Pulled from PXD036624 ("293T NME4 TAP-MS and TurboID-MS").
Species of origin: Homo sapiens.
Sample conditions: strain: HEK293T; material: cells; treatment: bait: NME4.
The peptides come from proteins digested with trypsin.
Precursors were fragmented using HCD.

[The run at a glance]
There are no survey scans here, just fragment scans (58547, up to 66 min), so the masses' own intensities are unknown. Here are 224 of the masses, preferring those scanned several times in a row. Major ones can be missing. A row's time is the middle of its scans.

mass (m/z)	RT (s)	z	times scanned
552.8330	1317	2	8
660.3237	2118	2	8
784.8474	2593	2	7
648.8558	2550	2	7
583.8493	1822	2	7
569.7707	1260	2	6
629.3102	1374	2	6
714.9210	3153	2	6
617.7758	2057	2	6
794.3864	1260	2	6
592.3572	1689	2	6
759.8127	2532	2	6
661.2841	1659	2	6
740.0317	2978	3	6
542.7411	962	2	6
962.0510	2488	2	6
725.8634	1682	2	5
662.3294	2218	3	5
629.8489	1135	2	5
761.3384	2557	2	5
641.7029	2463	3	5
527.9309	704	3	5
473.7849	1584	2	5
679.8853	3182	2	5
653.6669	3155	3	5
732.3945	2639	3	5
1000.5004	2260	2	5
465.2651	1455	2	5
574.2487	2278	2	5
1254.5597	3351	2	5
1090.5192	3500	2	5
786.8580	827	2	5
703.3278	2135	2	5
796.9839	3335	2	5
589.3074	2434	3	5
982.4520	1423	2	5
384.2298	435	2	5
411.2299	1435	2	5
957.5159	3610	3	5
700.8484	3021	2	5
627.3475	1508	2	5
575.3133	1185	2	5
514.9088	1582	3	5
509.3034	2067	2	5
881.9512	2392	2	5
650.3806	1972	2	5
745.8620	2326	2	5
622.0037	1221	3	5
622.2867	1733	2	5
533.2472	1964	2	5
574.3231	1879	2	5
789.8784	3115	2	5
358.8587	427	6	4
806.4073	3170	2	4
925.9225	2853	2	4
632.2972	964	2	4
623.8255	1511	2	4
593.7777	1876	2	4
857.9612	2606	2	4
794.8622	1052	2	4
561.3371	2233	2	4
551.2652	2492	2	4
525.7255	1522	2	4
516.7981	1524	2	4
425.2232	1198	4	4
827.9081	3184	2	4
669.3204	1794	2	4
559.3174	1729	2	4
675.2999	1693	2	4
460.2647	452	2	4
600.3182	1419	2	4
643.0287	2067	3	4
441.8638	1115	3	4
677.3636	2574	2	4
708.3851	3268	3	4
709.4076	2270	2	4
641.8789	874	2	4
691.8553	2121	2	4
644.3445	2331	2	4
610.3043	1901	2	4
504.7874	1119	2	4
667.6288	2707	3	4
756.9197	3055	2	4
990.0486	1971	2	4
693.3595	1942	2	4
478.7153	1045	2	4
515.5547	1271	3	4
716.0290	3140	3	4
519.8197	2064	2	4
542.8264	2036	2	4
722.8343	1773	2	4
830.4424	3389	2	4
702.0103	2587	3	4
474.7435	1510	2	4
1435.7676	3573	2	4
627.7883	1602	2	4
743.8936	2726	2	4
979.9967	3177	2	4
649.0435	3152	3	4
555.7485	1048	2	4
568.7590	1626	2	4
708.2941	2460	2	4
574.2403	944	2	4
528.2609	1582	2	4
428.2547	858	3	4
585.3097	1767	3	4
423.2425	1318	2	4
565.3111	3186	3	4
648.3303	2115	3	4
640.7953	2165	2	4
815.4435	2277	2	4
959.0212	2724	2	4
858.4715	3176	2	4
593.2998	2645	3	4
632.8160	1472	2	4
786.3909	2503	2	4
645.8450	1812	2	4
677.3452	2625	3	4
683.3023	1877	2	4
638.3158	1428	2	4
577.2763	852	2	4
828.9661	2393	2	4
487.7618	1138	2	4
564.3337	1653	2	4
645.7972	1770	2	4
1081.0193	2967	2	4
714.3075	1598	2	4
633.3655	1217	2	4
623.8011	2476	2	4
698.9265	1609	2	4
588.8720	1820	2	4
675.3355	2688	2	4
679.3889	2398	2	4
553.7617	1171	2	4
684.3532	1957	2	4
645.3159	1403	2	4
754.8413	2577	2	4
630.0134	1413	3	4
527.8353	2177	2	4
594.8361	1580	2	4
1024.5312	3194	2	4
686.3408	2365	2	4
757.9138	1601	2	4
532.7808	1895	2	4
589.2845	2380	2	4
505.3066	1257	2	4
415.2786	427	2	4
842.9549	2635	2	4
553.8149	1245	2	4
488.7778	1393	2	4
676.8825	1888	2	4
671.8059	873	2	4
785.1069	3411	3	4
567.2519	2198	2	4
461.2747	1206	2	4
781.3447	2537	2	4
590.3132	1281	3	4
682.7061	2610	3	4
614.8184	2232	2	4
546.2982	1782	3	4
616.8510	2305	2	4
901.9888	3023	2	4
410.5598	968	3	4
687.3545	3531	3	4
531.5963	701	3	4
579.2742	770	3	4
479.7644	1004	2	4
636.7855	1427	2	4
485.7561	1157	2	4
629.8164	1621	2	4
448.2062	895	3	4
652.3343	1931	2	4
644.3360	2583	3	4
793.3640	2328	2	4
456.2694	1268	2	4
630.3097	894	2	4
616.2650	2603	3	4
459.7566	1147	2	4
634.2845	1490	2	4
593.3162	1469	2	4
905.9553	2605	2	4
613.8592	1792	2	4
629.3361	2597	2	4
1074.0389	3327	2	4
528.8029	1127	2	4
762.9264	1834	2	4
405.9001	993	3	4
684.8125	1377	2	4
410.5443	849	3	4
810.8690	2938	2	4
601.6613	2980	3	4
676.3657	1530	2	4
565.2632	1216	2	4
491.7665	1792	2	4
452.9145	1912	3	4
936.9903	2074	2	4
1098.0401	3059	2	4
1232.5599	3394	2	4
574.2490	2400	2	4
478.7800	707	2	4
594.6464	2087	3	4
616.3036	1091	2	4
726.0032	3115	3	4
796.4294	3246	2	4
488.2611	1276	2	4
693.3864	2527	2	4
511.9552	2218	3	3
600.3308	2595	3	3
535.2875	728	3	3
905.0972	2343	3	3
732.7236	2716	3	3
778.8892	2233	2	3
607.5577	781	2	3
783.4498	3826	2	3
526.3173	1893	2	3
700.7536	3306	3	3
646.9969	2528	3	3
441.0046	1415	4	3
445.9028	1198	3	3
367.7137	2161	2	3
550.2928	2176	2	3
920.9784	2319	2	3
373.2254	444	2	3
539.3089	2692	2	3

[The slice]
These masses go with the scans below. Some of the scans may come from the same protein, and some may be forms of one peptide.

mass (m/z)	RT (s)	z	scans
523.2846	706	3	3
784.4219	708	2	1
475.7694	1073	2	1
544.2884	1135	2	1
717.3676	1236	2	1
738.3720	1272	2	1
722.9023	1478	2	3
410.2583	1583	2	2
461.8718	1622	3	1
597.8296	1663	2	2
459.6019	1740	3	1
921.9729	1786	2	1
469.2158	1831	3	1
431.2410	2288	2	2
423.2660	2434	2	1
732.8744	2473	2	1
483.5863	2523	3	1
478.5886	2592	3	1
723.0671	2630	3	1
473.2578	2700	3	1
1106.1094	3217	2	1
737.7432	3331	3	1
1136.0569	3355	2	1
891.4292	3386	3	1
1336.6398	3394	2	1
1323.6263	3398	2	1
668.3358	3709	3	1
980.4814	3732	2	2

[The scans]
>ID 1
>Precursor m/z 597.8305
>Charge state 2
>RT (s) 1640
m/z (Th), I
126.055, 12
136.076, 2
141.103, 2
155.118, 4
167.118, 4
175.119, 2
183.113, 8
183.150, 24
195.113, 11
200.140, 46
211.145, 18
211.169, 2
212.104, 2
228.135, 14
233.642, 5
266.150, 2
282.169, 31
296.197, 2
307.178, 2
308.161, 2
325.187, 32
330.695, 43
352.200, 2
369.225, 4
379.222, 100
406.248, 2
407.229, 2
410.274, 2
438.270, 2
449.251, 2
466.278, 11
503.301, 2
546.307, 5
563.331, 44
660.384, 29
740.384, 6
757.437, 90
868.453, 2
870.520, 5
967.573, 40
ID: NLVEELPQPR (prob. 50%); alternatively RITTEQPPPR (prob. 10%); alternatively something else (prob. 40%)
Source protein: Large ribosomal subunit protein uL13m (MRPL13, Q9BYD1), if the peptide is right
Marked peaks (top candidate): 175.119 (y1); 200.140 (a2); 228.135 (b2); 868.453 (y7)

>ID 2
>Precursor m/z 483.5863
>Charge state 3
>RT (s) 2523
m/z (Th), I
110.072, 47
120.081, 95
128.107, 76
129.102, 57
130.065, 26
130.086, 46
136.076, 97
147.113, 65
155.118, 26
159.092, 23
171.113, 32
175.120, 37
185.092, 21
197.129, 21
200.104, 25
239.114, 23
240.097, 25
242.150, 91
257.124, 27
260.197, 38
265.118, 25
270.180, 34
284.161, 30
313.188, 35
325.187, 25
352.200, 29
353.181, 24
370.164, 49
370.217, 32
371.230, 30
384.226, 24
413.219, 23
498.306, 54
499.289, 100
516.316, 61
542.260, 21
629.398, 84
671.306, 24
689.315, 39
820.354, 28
ID: (+26)-EKFEEMIQQIK (prob. 85%); alternatively something else (prob. 15%)
Source protein: T-complex protein 1 subunit epsilon (CCT5, P48643)
Marked peaks: 120.081 (immonium F); 129.102 (y1-H2O); 130.086 (y1-NH3); 147.113 (y1); 242.150 (int. IQ); 257.124 (int. QQ); 260.197 (y2); 284.161 (b2); 371.230 (y3-NH3); 413.219 (b3-H2O); 498.306 (y4-H2O); 499.289 (y4-NH3); 516.316 (y4); 542.260 (b4-H2O); 629.398 (y5); 671.306 (b5-H2O); 689.315 (b5); 820.354 (b6)

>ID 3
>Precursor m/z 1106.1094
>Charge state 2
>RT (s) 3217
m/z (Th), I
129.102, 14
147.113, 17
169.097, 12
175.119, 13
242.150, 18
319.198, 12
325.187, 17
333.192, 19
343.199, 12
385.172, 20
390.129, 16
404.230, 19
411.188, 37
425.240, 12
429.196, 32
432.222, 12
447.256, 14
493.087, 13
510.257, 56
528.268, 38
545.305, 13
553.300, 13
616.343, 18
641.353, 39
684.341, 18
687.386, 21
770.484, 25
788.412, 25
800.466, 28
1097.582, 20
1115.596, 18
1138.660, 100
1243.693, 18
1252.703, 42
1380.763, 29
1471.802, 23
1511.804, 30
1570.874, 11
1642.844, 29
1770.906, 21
ID: (+26)-ISDSVLVDIKDTEPLIQTAK (prob. 90%)
Source protein: T-complex protein 1 subunit epsilon (CCT5, P48643)
Marked peaks: 129.102 (y1-H2O); 147.113 (y1); 319.198 (y3); 325.187 (int. IQT-H2O); 343.199 (int. IQT); 411.188 (b4-H2O); 429.196 (b4); 447.256 (y4); 510.257 (b5-H2O); 528.268 (b5); 641.353 (b6); 770.484 (y7); 1115.596 (y10); 1243.693 (y11); 1471.802 (y13); 1570.874 (y14)

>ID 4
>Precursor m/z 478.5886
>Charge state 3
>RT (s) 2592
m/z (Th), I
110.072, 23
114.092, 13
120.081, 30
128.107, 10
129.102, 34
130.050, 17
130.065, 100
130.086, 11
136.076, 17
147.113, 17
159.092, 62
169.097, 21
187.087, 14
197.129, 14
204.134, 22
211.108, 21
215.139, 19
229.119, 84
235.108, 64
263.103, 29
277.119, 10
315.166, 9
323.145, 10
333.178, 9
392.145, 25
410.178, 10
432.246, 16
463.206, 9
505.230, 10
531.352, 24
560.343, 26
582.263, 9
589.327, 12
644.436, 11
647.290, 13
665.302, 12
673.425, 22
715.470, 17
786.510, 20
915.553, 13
ID: (ac)-DVDFELIKVEGK (prob. 85%); alternatively something else (prob. 15%)
Source protein: T-complex protein 1 subunit epsilon (CCT5, P48643)
Marked peaks: 120.081 (immonium F); 129.102 (y1-H2O); 130.050 (a1); 130.086 (y1-NH3); 147.113 (y1); 204.134 (y2); 229.119 (a2); 315.166 (y3-H2O); 333.178 (y3); 392.145 (int. DFE); 432.246 (y4); 505.230 (int. DFEL); 560.343 (y5); 589.327 (y10++); 673.425 (y6); 786.510 (y7); 915.553 (y8)

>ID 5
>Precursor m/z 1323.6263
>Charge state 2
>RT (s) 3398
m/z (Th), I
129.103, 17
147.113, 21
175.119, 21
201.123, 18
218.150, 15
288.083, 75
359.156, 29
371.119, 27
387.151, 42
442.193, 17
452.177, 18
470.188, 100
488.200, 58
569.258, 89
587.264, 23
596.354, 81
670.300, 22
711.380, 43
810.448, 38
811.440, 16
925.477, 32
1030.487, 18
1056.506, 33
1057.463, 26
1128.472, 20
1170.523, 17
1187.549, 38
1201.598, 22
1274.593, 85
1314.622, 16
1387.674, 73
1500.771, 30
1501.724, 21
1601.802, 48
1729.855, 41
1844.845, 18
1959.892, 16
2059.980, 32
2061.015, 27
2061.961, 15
ID: DGDVTVTNDGATILSMMDVDHQIAK (prob. 99%)
Source protein: T-complex protein 1 subunit epsilon (CCT5, P48643)
Marked peaks: 129.103 (y1-H2O); 147.113 (y1); 201.123 (y2-NH3); 218.150 (y2); 288.083 (b3); 359.156 (a4); 387.151 (b4); 470.188 (b5-H2O); 488.200 (b5); 569.258 (b6-H2O); 587.264 (b6); 596.354 (y5); 670.300 (b7-H2O); 711.380 (y6); 810.448 (y7); 925.477 (y8); 1030.487 (y19++); 1056.506 (y9); 1128.472 (b12-H2O); 1170.523 (y10-NH3); 1187.549 (y10); 1274.593 (y11); 1314.622 (prec-H2O++); 1387.674 (y12); 1500.771 (y13); 1601.802 (y14); 1729.855 (y16); 2059.980 (y19)

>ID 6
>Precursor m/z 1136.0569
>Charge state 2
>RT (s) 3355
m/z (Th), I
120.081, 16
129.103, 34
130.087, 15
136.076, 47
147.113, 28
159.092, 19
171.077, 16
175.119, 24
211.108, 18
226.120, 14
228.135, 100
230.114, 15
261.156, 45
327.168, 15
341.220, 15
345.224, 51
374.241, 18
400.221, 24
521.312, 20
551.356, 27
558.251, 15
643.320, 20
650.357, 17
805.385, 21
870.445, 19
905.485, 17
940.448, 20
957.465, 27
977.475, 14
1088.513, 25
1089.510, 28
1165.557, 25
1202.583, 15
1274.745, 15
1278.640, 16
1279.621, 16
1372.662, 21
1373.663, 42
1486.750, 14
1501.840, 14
ID: VQLGGSDQLGN(deam)IMSGYEFINK (prob. 60%); alternatively VQLGGSDQLGNIMSGYEFINK selected as M+1 (prob. 5%); alternatively something else (prob. 35%)
Source protein: Tyrosine--tRNA ligase, mitochondrial (YARS2, Q9Y2Z4), if the peptide is right
Marked peaks (top candidate): 120.081 (immonium F); 129.103 (y1-H2O); 130.087 (y1-NH3); 136.076 (immonium Y); 147.113 (y1); 211.108 (b2-NH3); 228.135 (b2); 261.156 (y2); 341.220 (b3); 374.241 (y3); 521.312 (y4); 650.357 (y5); 870.445 (y7); 940.448 (y8-NH3); 957.465 (y8); 1088.513 (y9); 1089.510 (y9 isotope); 1373.663 (y12); 1486.750 (y13)

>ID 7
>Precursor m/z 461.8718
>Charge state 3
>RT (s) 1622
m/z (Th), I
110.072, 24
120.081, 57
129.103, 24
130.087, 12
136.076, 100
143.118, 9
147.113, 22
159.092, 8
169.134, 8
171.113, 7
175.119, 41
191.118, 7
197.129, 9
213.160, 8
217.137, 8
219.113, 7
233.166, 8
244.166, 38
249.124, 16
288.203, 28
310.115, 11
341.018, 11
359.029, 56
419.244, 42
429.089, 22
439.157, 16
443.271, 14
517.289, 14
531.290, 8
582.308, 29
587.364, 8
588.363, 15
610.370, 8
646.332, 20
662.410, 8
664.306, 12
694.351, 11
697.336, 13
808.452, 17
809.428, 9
ID: GDHEFTDYMIR (prob. 99%)
Source protein: Cap-specific mRNA (nucleoside-2'-O-)-methyltransferase 1 (CMTR1, Q8N1G2)
Marked peaks: 110.072 (immonium H); 120.081 (immonium F); 136.076 (immonium Y); 175.119 (y1); 249.124 (int. FT); 288.203 (y2); 310.115 (b3); 419.244 (y3); 439.157 (b4); 582.308 (y4); 697.336 (y5)

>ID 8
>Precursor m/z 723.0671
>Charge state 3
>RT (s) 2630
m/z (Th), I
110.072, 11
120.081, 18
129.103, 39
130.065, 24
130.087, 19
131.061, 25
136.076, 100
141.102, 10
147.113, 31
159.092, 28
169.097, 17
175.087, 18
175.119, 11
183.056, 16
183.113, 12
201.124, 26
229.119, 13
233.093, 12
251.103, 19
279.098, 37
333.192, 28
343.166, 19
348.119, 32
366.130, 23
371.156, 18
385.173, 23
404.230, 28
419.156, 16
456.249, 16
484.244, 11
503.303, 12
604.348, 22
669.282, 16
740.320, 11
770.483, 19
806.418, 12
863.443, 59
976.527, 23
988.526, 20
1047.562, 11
ID: ISDSVLVDIKDT(-h2o)EPLIQTAK (prob. 5%); alternatively ISDSVLVD(-h2o)IKDTEPLIQTAK (prob. 5%); alternatively ISDSVLVDIKD(-h2o)TEPLIQTAK (prob. 5%); alternatively ISD(-h2o)SVLVDIKDTEPLIQTAK (prob. 5%); alternatively something else (prob. 80%)
Source protein: T-complex protein 1 subunit epsilon (CCT5, P48643), if the peptide is right
Marked peaks (top candidate): 129.103 (y1-H2O); 130.087 (y1-NH3); 147.113 (y1); 183.113 (b2-H2O); 201.124 (b2); 385.173 (b4-H2O); 484.244 (b5-H2O); 604.348 (y11-H2O++); 770.483 (y7)

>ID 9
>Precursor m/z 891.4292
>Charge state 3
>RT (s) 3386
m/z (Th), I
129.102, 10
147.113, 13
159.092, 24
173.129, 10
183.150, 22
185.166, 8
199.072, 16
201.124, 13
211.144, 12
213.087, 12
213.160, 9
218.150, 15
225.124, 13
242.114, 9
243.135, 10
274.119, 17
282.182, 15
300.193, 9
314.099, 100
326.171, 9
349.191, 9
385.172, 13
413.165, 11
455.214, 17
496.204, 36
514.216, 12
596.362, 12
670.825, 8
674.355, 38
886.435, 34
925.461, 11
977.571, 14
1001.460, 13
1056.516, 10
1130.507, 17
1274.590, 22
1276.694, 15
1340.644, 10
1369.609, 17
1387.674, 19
ID: (+26)-DGDVTVTNDGATILSMMDVDHQIAK (prob. 40%); alternatively something else (prob. 60%)
Source protein: T-complex protein 1 subunit epsilon (CCT5, P48643), if the peptide is right
Marked peaks: 129.102 (y1-H2O); 147.113 (y1); 199.072 (b2); 201.124 (y2-NH3); 218.150 (y2); 282.182 (int. VTV-H2O); 300.193 (int. VTV); 314.099 (b3); 385.172 (a4); 413.165 (b4); 496.204 (b5-H2O); 514.216 (b5); 1056.516 (y9); 1274.590 (y11); 1387.674 (y12)

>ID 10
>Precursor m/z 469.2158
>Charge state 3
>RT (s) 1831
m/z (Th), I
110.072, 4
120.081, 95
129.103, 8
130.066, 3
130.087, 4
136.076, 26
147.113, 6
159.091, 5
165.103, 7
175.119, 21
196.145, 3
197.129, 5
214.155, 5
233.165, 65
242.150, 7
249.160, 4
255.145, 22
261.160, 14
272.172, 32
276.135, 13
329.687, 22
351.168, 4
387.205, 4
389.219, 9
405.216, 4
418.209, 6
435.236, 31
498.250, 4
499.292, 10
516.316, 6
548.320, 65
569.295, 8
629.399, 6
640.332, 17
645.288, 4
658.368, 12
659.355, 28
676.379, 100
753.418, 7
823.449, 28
ID: MGDADYLAAWHR (prob. 90%)
Source protein: Protein deacetylase HDAC6 (HDAC6, Q9UBN7)
Marked peaks: 110.072 (immonium H); 136.076 (immonium Y); 159.091 (immonium W); 175.119 (y1); 569.295 (y4); 640.332 (y5); 753.418 (y6)

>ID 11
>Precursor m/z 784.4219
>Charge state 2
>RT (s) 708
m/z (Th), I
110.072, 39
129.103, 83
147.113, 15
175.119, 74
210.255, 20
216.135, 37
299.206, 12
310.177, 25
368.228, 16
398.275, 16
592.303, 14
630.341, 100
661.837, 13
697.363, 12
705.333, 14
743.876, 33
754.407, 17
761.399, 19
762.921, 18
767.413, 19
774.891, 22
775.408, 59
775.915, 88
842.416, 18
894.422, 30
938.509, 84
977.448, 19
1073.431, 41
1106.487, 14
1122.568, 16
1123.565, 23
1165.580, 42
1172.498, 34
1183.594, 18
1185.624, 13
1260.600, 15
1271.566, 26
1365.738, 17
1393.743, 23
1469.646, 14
ID: AVSKPSRPDMNPIR (prob. 90%)
Source protein: Cap-specific mRNA (nucleoside-2'-O-)-methyltransferase 1 (CMTR1, Q8N1G2)
Marked peaks: 175.119 (y1); 216.135 (int. SK); 368.228 (b4-H2O); 592.303 (b11++); 630.341 (y5); 697.363 (b13++); 775.408 (prec-H2O++); 775.915 (prec-NH3++); 842.416 (y7); 938.509 (b9); 1165.580 (b11-H2O); 1183.594 (b11); 1365.738 (a13); 1393.743 (b13)

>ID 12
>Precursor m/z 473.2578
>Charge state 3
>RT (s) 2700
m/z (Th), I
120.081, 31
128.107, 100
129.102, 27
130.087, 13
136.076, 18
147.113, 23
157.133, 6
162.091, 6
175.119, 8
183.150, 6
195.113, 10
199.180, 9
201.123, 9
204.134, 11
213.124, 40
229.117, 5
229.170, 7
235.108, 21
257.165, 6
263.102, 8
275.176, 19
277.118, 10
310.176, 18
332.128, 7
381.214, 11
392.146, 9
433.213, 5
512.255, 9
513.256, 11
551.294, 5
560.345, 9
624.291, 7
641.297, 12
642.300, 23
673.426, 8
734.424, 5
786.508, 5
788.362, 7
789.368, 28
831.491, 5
ID: (+26)-DVDFELIKVEGK (prob. 35%); alternatively something else (prob. 65%)
Source protein: T-complex protein 1 subunit epsilon (CCT5, P48643), if the peptide is right
Marked peaks: 120.081 (immonium F); 129.102 (y1-H2O); 130.087 (y1-NH3); 147.113 (y1); 204.134 (y2); 213.124 (a2); 392.146 (int. DFE); 560.345 (y5); 673.426 (y6); 786.508 (y7)

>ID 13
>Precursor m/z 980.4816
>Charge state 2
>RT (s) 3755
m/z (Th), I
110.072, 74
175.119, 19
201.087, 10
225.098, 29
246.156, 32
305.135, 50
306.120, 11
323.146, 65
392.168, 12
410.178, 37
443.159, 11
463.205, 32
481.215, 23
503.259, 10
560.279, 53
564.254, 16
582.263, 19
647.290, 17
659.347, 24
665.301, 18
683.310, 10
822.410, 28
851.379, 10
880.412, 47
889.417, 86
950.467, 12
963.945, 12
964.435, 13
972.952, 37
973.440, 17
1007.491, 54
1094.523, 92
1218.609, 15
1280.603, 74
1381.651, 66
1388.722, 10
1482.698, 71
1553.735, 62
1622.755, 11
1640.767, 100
ID: (pyro)-QM(ox)AEIAVNAVLTVADMER (prob. 35%); alternatively (pyro)-QMAEIAVNAVLTVADM(ox)ER (prob. 25%); alternatively something else (prob. 40%)
Source protein: T-complex protein 1 subunit epsilon (CCT5, P48643), if the peptide is right
Marked peaks (top candidate): 175.119 (y1); 659.347 (y12++); 1218.609 (y11); 1388.722 (y13)

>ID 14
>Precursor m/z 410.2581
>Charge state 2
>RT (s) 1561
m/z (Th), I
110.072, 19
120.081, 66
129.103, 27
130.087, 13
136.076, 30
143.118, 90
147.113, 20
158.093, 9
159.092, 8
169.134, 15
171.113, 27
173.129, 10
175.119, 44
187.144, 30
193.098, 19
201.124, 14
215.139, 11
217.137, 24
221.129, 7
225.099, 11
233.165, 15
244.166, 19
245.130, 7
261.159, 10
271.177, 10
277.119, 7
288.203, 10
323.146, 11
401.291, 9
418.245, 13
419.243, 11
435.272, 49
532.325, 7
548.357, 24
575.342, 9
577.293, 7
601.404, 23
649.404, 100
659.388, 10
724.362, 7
ID: AVTIFIR (prob. 99%)
Source protein: T-complex protein 1 subunit epsilon (CCT5, P48643) (or a close relative)
Marked peaks: 120.081 (immonium F); 143.118 (a2); 158.093 (y1-NH3); 171.113 (b2); 173.129 (int. VT-CO); 175.119 (y1); 187.144 (int. TI-CO); 201.124 (int. VT); 215.139 (int. TI); 233.165 (int. IF-CO); 244.166 (a3); 261.159 (int. IF); 271.177 (y2-NH3); 288.203 (y2); 418.245 (y3-NH3); 435.272 (y3); 548.357 (y4); 649.404 (y5)

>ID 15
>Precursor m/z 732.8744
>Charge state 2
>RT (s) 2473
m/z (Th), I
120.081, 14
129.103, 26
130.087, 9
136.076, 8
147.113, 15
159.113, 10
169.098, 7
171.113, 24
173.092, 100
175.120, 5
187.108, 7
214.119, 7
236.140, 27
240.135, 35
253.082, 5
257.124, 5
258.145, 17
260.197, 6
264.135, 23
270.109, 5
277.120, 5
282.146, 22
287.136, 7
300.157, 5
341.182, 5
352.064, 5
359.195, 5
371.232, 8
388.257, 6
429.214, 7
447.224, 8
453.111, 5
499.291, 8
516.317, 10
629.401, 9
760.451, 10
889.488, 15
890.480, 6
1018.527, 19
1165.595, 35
Relative to scan 2, the neutral mass is about 16.00 Da heavier. Recurring here: that scan's y1, y2, y4 and y5. Shifted by that mass: scan 2's b2 to 300.157.
ID: (ac)-EKFEEMIQQIK (prob. 90%)
Source protein: T-complex protein 1 subunit epsilon (CCT5, P48643)
Marked peaks: 120.081 (immonium F); 129.103 (y1-H2O); 130.087 (y1-NH3); 147.113 (y1); 260.197 (y2); 282.146 (b2-H2O); 300.157 (b2); 371.232 (y3-NH3); 388.257 (y3); 429.214 (b3-H2O); 447.224 (b3); 499.291 (y4-NH3); 516.317 (y4); 629.401 (y5); 760.451 (y6); 889.488 (y7); 1018.527 (y8); 1165.595 (y9)

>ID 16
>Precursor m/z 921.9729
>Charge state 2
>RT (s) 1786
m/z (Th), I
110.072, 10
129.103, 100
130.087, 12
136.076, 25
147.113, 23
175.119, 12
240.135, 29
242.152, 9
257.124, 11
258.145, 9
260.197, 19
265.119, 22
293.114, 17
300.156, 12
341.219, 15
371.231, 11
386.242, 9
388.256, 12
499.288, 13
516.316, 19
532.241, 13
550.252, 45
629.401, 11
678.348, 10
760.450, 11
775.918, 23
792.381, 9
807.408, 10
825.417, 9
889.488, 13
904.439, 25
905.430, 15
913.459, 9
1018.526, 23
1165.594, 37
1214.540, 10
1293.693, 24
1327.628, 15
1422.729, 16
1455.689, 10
Relative to scan 15, this peptide measures about 378.20 Da heavier. Shared peaks include that scan's y1, y2, y3, y4, y5, y7, y8 and y9. Shifted by that mass: scan 15's b2 to 678.348 (b5 here), b3 to 825.417 (b6 here).
ID: YEKEKFEEMIQQIK (prob. 99%)
Source protein: T-complex protein 1 subunit epsilon (CCT5, P48643)
Marked peaks: 129.103 (y1-H2O); 130.087 (y1-NH3); 136.076 (immonium Y); 147.113 (y1); 240.135 (int. EK-H2O); 242.152 (int. IQ); 257.124 (int. QQ); 258.145 (int. EK); 260.197 (y2); 265.119 (a2); 293.114 (b2); 371.231 (y3-NH3); 386.242 (int. KEK); 388.256 (y3); 499.288 (y4-NH3); 516.316 (y4); 532.241 (b4-H2O); 550.252 (b4); 629.401 (y5); 678.348 (b5); 775.918 (y12++); 792.381 (b12++); 807.408 (b6-H2O); 825.417 (b6); 889.488 (y7); 913.459 (prec-NH3++); 1018.526 (y8); 1165.594 (y9); 1214.540 (b9); 1293.693 (y10); 1327.628 (b10); 1422.729 (y11); 1455.689 (b11)

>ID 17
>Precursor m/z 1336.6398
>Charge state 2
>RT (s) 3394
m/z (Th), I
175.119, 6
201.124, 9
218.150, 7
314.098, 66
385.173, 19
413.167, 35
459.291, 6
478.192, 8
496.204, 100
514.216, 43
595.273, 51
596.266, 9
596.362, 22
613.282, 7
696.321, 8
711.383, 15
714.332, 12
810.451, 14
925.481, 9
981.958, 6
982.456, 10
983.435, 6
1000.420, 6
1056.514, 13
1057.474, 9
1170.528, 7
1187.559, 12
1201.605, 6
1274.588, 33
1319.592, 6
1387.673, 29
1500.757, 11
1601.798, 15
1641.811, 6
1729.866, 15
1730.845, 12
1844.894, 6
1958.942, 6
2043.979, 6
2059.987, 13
Relative to scan 5, this peptide measures about 26.03 Da heavier. Recurring here: that scan's y9, y10, y11, y12, y13, y14, y16 and y19. Moved by the same mass: that scan's b5 to 514.216, b6 to 613.282.
ID: (+26)-DGDVTVTNDGATILSMMDVDHQIAK (prob. 90%)
Source protein: T-complex protein 1 subunit epsilon (CCT5, P48643)
Marked peaks: 201.124 (y2-NH3); 218.150 (y2); 314.098 (b3); 385.173 (a4); 413.167 (b4); 459.291 (y4); 496.204 (b5-H2O); 514.216 (b5); 595.273 (b6-H2O); 613.282 (b6); 696.321 (b7-H2O); 711.383 (y6); 714.332 (b7); 810.451 (y7); 925.481 (y8); 1000.420 (b10); 1056.514 (y9); 1170.528 (y10-NH3); 1187.559 (y10); 1274.588 (y11); 1387.673 (y12); 1500.757 (y13); 1601.798 (y14); 1729.866 (y16); 1844.894 (y17); 1958.942 (y18); 2059.987 (y19)

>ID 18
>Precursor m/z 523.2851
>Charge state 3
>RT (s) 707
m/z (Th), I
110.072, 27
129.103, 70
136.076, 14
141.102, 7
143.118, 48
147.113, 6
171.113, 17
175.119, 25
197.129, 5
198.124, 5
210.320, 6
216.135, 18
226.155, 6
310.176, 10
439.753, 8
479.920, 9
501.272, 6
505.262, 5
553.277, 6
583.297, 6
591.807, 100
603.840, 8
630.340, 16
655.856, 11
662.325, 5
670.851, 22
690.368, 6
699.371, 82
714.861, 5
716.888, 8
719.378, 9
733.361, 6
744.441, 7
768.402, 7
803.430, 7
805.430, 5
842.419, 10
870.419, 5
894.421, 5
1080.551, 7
The same neutral mass as scan 11, at another charge and at about the same time. Recurring here: scan 11's y1, y5 and y7.
ID: AVSKPSRPDMNPIR (prob. 90%)
Source protein: Cap-specific mRNA (nucleoside-2'-O-)-methyltransferase 1 (CMTR1, Q8N1G2)
Marked peaks: 143.118 (a2); 171.113 (b2); 175.119 (y1); 198.124 (int. SK-H2O); 216.135 (int. SK); 226.155 (int. KP); 553.277 (int. PSRPD); 583.297 (b11-H2O++); 591.807 (y10++); 630.340 (y5); 655.856 (y11++); 690.368 (y12-H2O++); 699.371 (y12++); 842.419 (y7)

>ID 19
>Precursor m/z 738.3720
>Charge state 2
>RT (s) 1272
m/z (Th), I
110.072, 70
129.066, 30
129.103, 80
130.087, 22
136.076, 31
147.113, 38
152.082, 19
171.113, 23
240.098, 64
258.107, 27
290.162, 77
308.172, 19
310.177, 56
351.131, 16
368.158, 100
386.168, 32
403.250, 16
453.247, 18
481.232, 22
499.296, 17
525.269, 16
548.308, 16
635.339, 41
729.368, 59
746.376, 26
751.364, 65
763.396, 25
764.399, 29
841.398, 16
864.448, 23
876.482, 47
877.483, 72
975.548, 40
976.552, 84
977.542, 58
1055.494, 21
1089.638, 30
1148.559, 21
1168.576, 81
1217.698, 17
ID: (ac)-HKLDVTSVEDYK (prob. 40%); alternatively something else (prob. 60%)
Source protein: T-complex protein 1 subunit epsilon (CCT5, P48643), if the peptide is right
Marked peaks: 110.072 (immonium H); 129.103 (y1-H2O); 130.087 (y1-NH3); 136.076 (immonium Y); 147.113 (y1); 152.082 (a1); 290.162 (b2-H2O); 308.172 (b2); 310.177 (y2); 403.250 (b3-H2O); 453.247 (b8-NH3++); 729.368 (prec-H2O++); 841.398 (y7); 1055.494 (y9); 1148.559 (b10-H2O); 1168.576 (y10)

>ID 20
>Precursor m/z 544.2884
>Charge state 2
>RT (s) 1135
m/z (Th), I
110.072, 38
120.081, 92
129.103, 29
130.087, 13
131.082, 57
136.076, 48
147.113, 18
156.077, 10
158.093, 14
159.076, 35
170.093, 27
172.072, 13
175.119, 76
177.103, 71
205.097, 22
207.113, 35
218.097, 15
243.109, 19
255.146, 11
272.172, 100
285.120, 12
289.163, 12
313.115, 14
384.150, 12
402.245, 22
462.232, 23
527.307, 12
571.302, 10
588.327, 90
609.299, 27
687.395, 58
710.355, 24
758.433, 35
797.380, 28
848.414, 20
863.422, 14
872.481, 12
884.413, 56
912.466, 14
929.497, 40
ID: SAGNAVWLNR (prob. 99%)
Source protein: Tyrosine--tRNA ligase, mitochondrial (YARS2, Q9Y2Z4)
Marked peaks: 131.082 (a2); 158.093 (y1-NH3); 159.076 (b2); 175.119 (y1); 243.109 (int. AGN); 289.163 (y2); 313.115 (b4-NH3); 384.150 (b5-NH3); 402.245 (y3); 571.302 (y4-NH3); 588.327 (y4); 687.395 (y5); 758.433 (y6); 872.481 (y7); 912.466 (y8-NH3); 929.497 (y8)
Probable co-eluting peptide: GFSSTFTGER, charge 2, m/z 544.76; its peaks: 205.097 (b2); 462.232 (y4); 609.299 (y5); 797.380 (y7); 884.413 (y8)

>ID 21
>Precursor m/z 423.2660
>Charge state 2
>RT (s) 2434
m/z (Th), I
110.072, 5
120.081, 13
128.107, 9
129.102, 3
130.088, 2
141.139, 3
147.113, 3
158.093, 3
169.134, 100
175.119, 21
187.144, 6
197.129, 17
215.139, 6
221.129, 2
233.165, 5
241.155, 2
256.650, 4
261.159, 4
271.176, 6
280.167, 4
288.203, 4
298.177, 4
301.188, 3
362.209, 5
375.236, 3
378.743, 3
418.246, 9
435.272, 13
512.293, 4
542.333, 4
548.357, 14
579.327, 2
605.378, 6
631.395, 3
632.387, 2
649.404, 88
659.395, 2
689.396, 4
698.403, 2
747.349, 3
Compared with scan 14, the neutral mass is about 26.02 Da heavier. Shared peaks include scan 14's y1, y2, y3, y4 and y5. Moved by the same mass: scan 14's b2 to 197.129.
ID: (+26)-AVTIFIR (prob. 80%); alternatively something else (prob. 20%)
Source protein: T-complex protein 1 subunit epsilon (CCT5, P48643) (or a close relative), if the peptide is right
Marked peaks: 120.081 (immonium F); 158.093 (y1-NH3); 169.134 (a2); 175.119 (y1); 187.144 (int. TI-CO); 197.129 (b2); 215.139 (int. TI); 233.165 (int. IF-CO); 261.159 (int. IF); 271.176 (y2-NH3); 280.167 (b3-H2O); 288.203 (y2); 298.177 (b3); 362.209 (int. TIF); 418.246 (y3-NH3); 435.272 (y3); 548.357 (y4); 631.395 (y5-H2O); 649.404 (y5)

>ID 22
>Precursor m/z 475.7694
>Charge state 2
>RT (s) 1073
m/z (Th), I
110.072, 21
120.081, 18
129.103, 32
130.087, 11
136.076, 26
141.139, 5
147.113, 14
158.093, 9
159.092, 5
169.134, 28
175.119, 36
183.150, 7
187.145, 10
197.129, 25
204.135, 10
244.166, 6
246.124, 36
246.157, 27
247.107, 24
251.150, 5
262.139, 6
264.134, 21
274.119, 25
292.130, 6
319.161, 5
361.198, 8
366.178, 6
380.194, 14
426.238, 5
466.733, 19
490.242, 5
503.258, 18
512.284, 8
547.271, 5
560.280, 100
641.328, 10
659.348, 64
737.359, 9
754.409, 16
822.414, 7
ID: (+26)-VAIEHLDK (prob. 70%); alternatively something else (prob. 30%)
Source protein: T-complex protein 1 subunit epsilon (CCT5, P48643), if the peptide is right
Marked peaks: 110.072 (immonium H); 129.103 (y1-H2O); 130.087 (y1-NH3); 147.113 (y1); 169.134 (a2); 197.129 (b2); 262.139 (y2); 512.284 (y4); 641.328 (y5); 754.409 (y6)

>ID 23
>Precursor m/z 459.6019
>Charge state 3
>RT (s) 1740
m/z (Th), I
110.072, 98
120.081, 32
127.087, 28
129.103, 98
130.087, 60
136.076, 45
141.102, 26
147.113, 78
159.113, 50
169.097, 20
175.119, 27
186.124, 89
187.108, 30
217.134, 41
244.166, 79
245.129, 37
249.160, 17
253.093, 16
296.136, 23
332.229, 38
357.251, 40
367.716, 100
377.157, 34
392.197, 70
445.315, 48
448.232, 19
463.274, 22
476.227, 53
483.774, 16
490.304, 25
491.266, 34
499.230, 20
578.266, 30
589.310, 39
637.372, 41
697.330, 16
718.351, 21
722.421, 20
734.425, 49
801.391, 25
ID: (pyro)-QQHVIETLIGKK (prob. 99%)
Source protein: T-complex protein 1 subunit epsilon (CCT5, P48643)
Marked peaks: 110.072 (immonium H); 129.103 (y1-H2O); 130.087 (y1-NH3); 147.113 (y1); 332.229 (y3); 377.157 (b3); 445.315 (y4); 448.232 (a4); 476.227 (b4); 589.310 (b5); 718.351 (b6); 801.391 (b7-H2O)

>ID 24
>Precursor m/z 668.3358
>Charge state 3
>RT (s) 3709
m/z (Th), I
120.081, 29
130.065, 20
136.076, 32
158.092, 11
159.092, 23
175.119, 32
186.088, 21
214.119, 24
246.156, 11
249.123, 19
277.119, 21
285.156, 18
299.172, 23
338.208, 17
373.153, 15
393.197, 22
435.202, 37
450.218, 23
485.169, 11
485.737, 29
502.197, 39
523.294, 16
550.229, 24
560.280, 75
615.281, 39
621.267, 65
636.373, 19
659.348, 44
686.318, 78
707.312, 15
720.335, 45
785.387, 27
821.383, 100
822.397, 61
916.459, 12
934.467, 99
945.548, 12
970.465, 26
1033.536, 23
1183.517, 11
ID: (ac)-QMAEIAVNAVLTVADMER (prob. 90%)
Source protein: T-complex protein 1 subunit epsilon (CCT5, P48643)
Marked peaks: 158.092 (y1-NH3); 175.119 (y1); 186.088 (int. NA); 214.119 (int. VN); 285.156 (int. AVN); 373.153 (b3); 435.202 (y3); 485.169 (b4-NH3); 502.197 (b4); 550.229 (y4); 615.281 (b5); 621.267 (y5); 659.348 (y12++); 686.318 (b6); 720.335 (y6); 785.387 (b7); 821.383 (y7); 916.459 (y8-H2O); 934.467 (y8); 970.465 (b9); 1033.536 (y9)

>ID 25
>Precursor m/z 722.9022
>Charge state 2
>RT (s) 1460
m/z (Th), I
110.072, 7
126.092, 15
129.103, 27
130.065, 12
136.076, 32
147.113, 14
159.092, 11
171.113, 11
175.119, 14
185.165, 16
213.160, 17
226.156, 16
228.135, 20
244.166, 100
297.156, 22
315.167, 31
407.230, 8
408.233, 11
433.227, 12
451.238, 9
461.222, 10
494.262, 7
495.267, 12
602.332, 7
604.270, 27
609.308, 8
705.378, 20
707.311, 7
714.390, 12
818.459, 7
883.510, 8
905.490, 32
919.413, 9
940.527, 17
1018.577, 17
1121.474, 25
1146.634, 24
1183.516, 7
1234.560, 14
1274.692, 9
ID: (ac)-KQQISLATQMVR (prob. 90%)
Source protein: T-complex protein 1 subunit epsilon (CCT5, P48643)
Marked peaks: 171.113 (b1); 175.119 (y1); 705.378 (y6); 714.390 (prec-NH3++); 818.459 (y7); 905.490 (y8); 1018.577 (y9); 1146.634 (y10); 1274.692 (y11)

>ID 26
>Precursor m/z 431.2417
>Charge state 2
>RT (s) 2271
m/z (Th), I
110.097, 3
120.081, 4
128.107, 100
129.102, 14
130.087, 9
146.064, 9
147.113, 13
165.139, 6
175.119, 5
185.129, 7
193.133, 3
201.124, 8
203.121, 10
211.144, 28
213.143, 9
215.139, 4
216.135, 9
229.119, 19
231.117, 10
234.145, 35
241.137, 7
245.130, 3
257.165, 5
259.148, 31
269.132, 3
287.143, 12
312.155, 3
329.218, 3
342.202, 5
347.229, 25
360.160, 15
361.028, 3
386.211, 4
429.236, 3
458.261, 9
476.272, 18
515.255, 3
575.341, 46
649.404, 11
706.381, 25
ID: (ac)-LMVELSK (prob. 85%); alternatively something else (prob. 15%)
Source protein: T-complex protein 1 subunit epsilon (CCT5, P48643)
Marked peaks: 128.107 (a1); 129.102 (y1-H2O); 130.087 (y1-NH3); 147.113 (y1); 201.124 (int. LS); 203.121 (int. MV-CO); 216.135 (y2-H2O); 229.119 (int. VE); 231.117 (int. MV); 234.145 (y2); 259.148 (a2); 269.132 (b2-H2O); 287.143 (b2); 329.218 (y3-H2O); 342.202 (int. VEL); 347.229 (y3); 360.160 (int. MVE); 386.211 (b3); 429.236 (int. VELS); 458.261 (y4-H2O); 476.272 (y4); 515.255 (b4); 575.341 (y5); 706.381 (y6)

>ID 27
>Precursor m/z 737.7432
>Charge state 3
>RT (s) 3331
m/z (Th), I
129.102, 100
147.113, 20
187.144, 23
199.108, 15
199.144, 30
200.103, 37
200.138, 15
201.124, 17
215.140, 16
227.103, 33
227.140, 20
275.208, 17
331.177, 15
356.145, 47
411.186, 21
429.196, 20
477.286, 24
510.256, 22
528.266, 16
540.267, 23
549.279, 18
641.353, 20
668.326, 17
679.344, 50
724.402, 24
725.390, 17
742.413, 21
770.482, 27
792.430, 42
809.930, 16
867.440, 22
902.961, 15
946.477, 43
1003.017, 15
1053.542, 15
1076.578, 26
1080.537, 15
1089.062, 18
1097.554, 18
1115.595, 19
ID: (+26)-ISDSVLVDIKDTEPLIQTAK (prob. 40%); alternatively something else (prob. 60%)
Source protein: T-complex protein 1 subunit epsilon (CCT5, P48643), if the peptide is right
Marked peaks: 129.102 (y1-H2O); 147.113 (y1); 199.144 (a2); 200.138 (y2-H2O); 201.124 (y2-NH3); 227.140 (b2); 411.186 (b4-H2O); 429.196 (b4); 510.256 (b5-H2O); 528.266 (b5); 641.353 (b6); 770.482 (y7); 1115.595 (y10)

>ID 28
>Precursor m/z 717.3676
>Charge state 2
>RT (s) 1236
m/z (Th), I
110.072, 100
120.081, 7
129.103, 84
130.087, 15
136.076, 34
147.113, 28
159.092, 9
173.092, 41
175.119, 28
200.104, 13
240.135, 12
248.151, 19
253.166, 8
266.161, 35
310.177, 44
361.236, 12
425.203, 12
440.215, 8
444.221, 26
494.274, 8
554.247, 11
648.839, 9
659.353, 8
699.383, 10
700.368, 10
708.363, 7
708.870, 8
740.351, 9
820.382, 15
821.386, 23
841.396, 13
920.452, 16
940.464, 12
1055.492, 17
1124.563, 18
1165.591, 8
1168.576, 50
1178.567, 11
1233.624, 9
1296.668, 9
ID: HKLDVTSVEDYK (prob. 99%)
Source protein: T-complex protein 1 subunit epsilon (CCT5, P48643)
Marked peaks: 110.072 (immonium H); 129.103 (y1-H2O); 130.087 (y1-NH3); 136.076 (immonium Y); 147.113 (y1); 248.151 (b2-H2O); 266.161 (b2); 310.177 (y2); 361.236 (b3-H2O); 425.203 (y3); 494.274 (b4); 554.247 (y4); 648.839 (y11++); 708.363 (prec-H2O++); 708.870 (prec-H2O++ isotope); 740.351 (y6); 841.396 (y7); 940.464 (y8); 1055.492 (y9); 1124.563 (b10); 1168.576 (y10); 1296.668 (y11)

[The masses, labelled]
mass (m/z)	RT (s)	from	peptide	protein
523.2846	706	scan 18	AVSKPSRPDMNPIR	CMTR1
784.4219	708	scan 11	AVSKPSRPDMNPIR	CMTR1
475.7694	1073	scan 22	(+26)-VAIEHLDK (uncertain)	CCT5, if the peptide is right
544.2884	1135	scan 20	SAGNAVWLNR	YARS2
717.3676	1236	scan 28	HKLDVTSVEDYK	CCT5
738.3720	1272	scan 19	(ac)-HKLDVTSVEDYK (only a guess)	CCT5, if the peptide is right
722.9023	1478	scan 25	(ac)-KQQISLATQMVR	CCT5
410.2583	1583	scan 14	AVTIFIR	CCT5 (or a close relative)
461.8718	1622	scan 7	GDHEFTDYMIR	CMTR1
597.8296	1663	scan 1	NLVEELPQPR (only a guess)	MRPL13, if the peptide is right
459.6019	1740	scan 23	(pyro)-QQHVIETLIGKK	CCT5
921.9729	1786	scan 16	YEKEKFEEMIQQIK	CCT5
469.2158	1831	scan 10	MGDADYLAAWHR	HDAC6
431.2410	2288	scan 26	(ac)-LMVELSK	CCT5
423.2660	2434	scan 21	(+26)-AVTIFIR (uncertain)	CCT5 (or a close relative), if the peptide is right
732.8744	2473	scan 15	(ac)-EKFEEMIQQIK	CCT5
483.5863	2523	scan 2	(+26)-EKFEEMIQQIK	CCT5
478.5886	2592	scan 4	(ac)-DVDFELIKVEGK	CCT5
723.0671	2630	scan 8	ISDSVLVDIKDT(-h2o)EPLIQTAK (only a guess)	CCT5, if the peptide is right
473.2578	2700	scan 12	(+26)-DVDFELIKVEGK (only a guess)	CCT5, if the peptide is right
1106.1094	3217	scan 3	(+26)-ISDSVLVDIKDTEPLIQTAK	CCT5
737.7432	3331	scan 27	(+26)-ISDSVLVDIKDTEPLIQTAK (only a guess)	CCT5, if the peptide is right
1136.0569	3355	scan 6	VQLGGSDQLGN(deam)IMSGYEFINK (uncertain)	YARS2, if the peptide is right
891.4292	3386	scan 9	(+26)-DGDVTVTNDGATILSMMDVDHQIAK (only a guess)	CCT5, if the peptide is right
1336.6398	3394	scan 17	(+26)-DGDVTVTNDGATILSMMDVDHQIAK	CCT5
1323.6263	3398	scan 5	DGDVTVTNDGATILSMMDVDHQIAK	CCT5
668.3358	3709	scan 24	(ac)-QMAEIAVNAVLTVADMER	CCT5
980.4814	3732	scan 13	(pyro)-QM(ox)AEIAVNAVLTVADMER (only a guess)	CCT5, if the peptide is right

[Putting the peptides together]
- Scans 2, 3, 4, 5, 14, 15, 16, 17, 23, 24, 25, 26 and 28: 11 peptides of T-complex protein 1 subunit epsilon (CCT5, P48643). These scans cover residues 65-96, 151-170, 184-201, 203-214, 264-275, 280-293, 382-388 and 503-525 of its 541 residues. 1 of the peptides could also come from a close relative. Scans 8, 9, 12, 13, 19, 21, 22 and 27 may belong here too.
- Scans 7, 11 and 18: 2 peptides of Cap-specific mRNA (nucleoside-2'-O-)-methyltransferase 1 (CMTR1, Q8N1G2). These scans cover residues 488-498 and 689-702 of its 835 residues.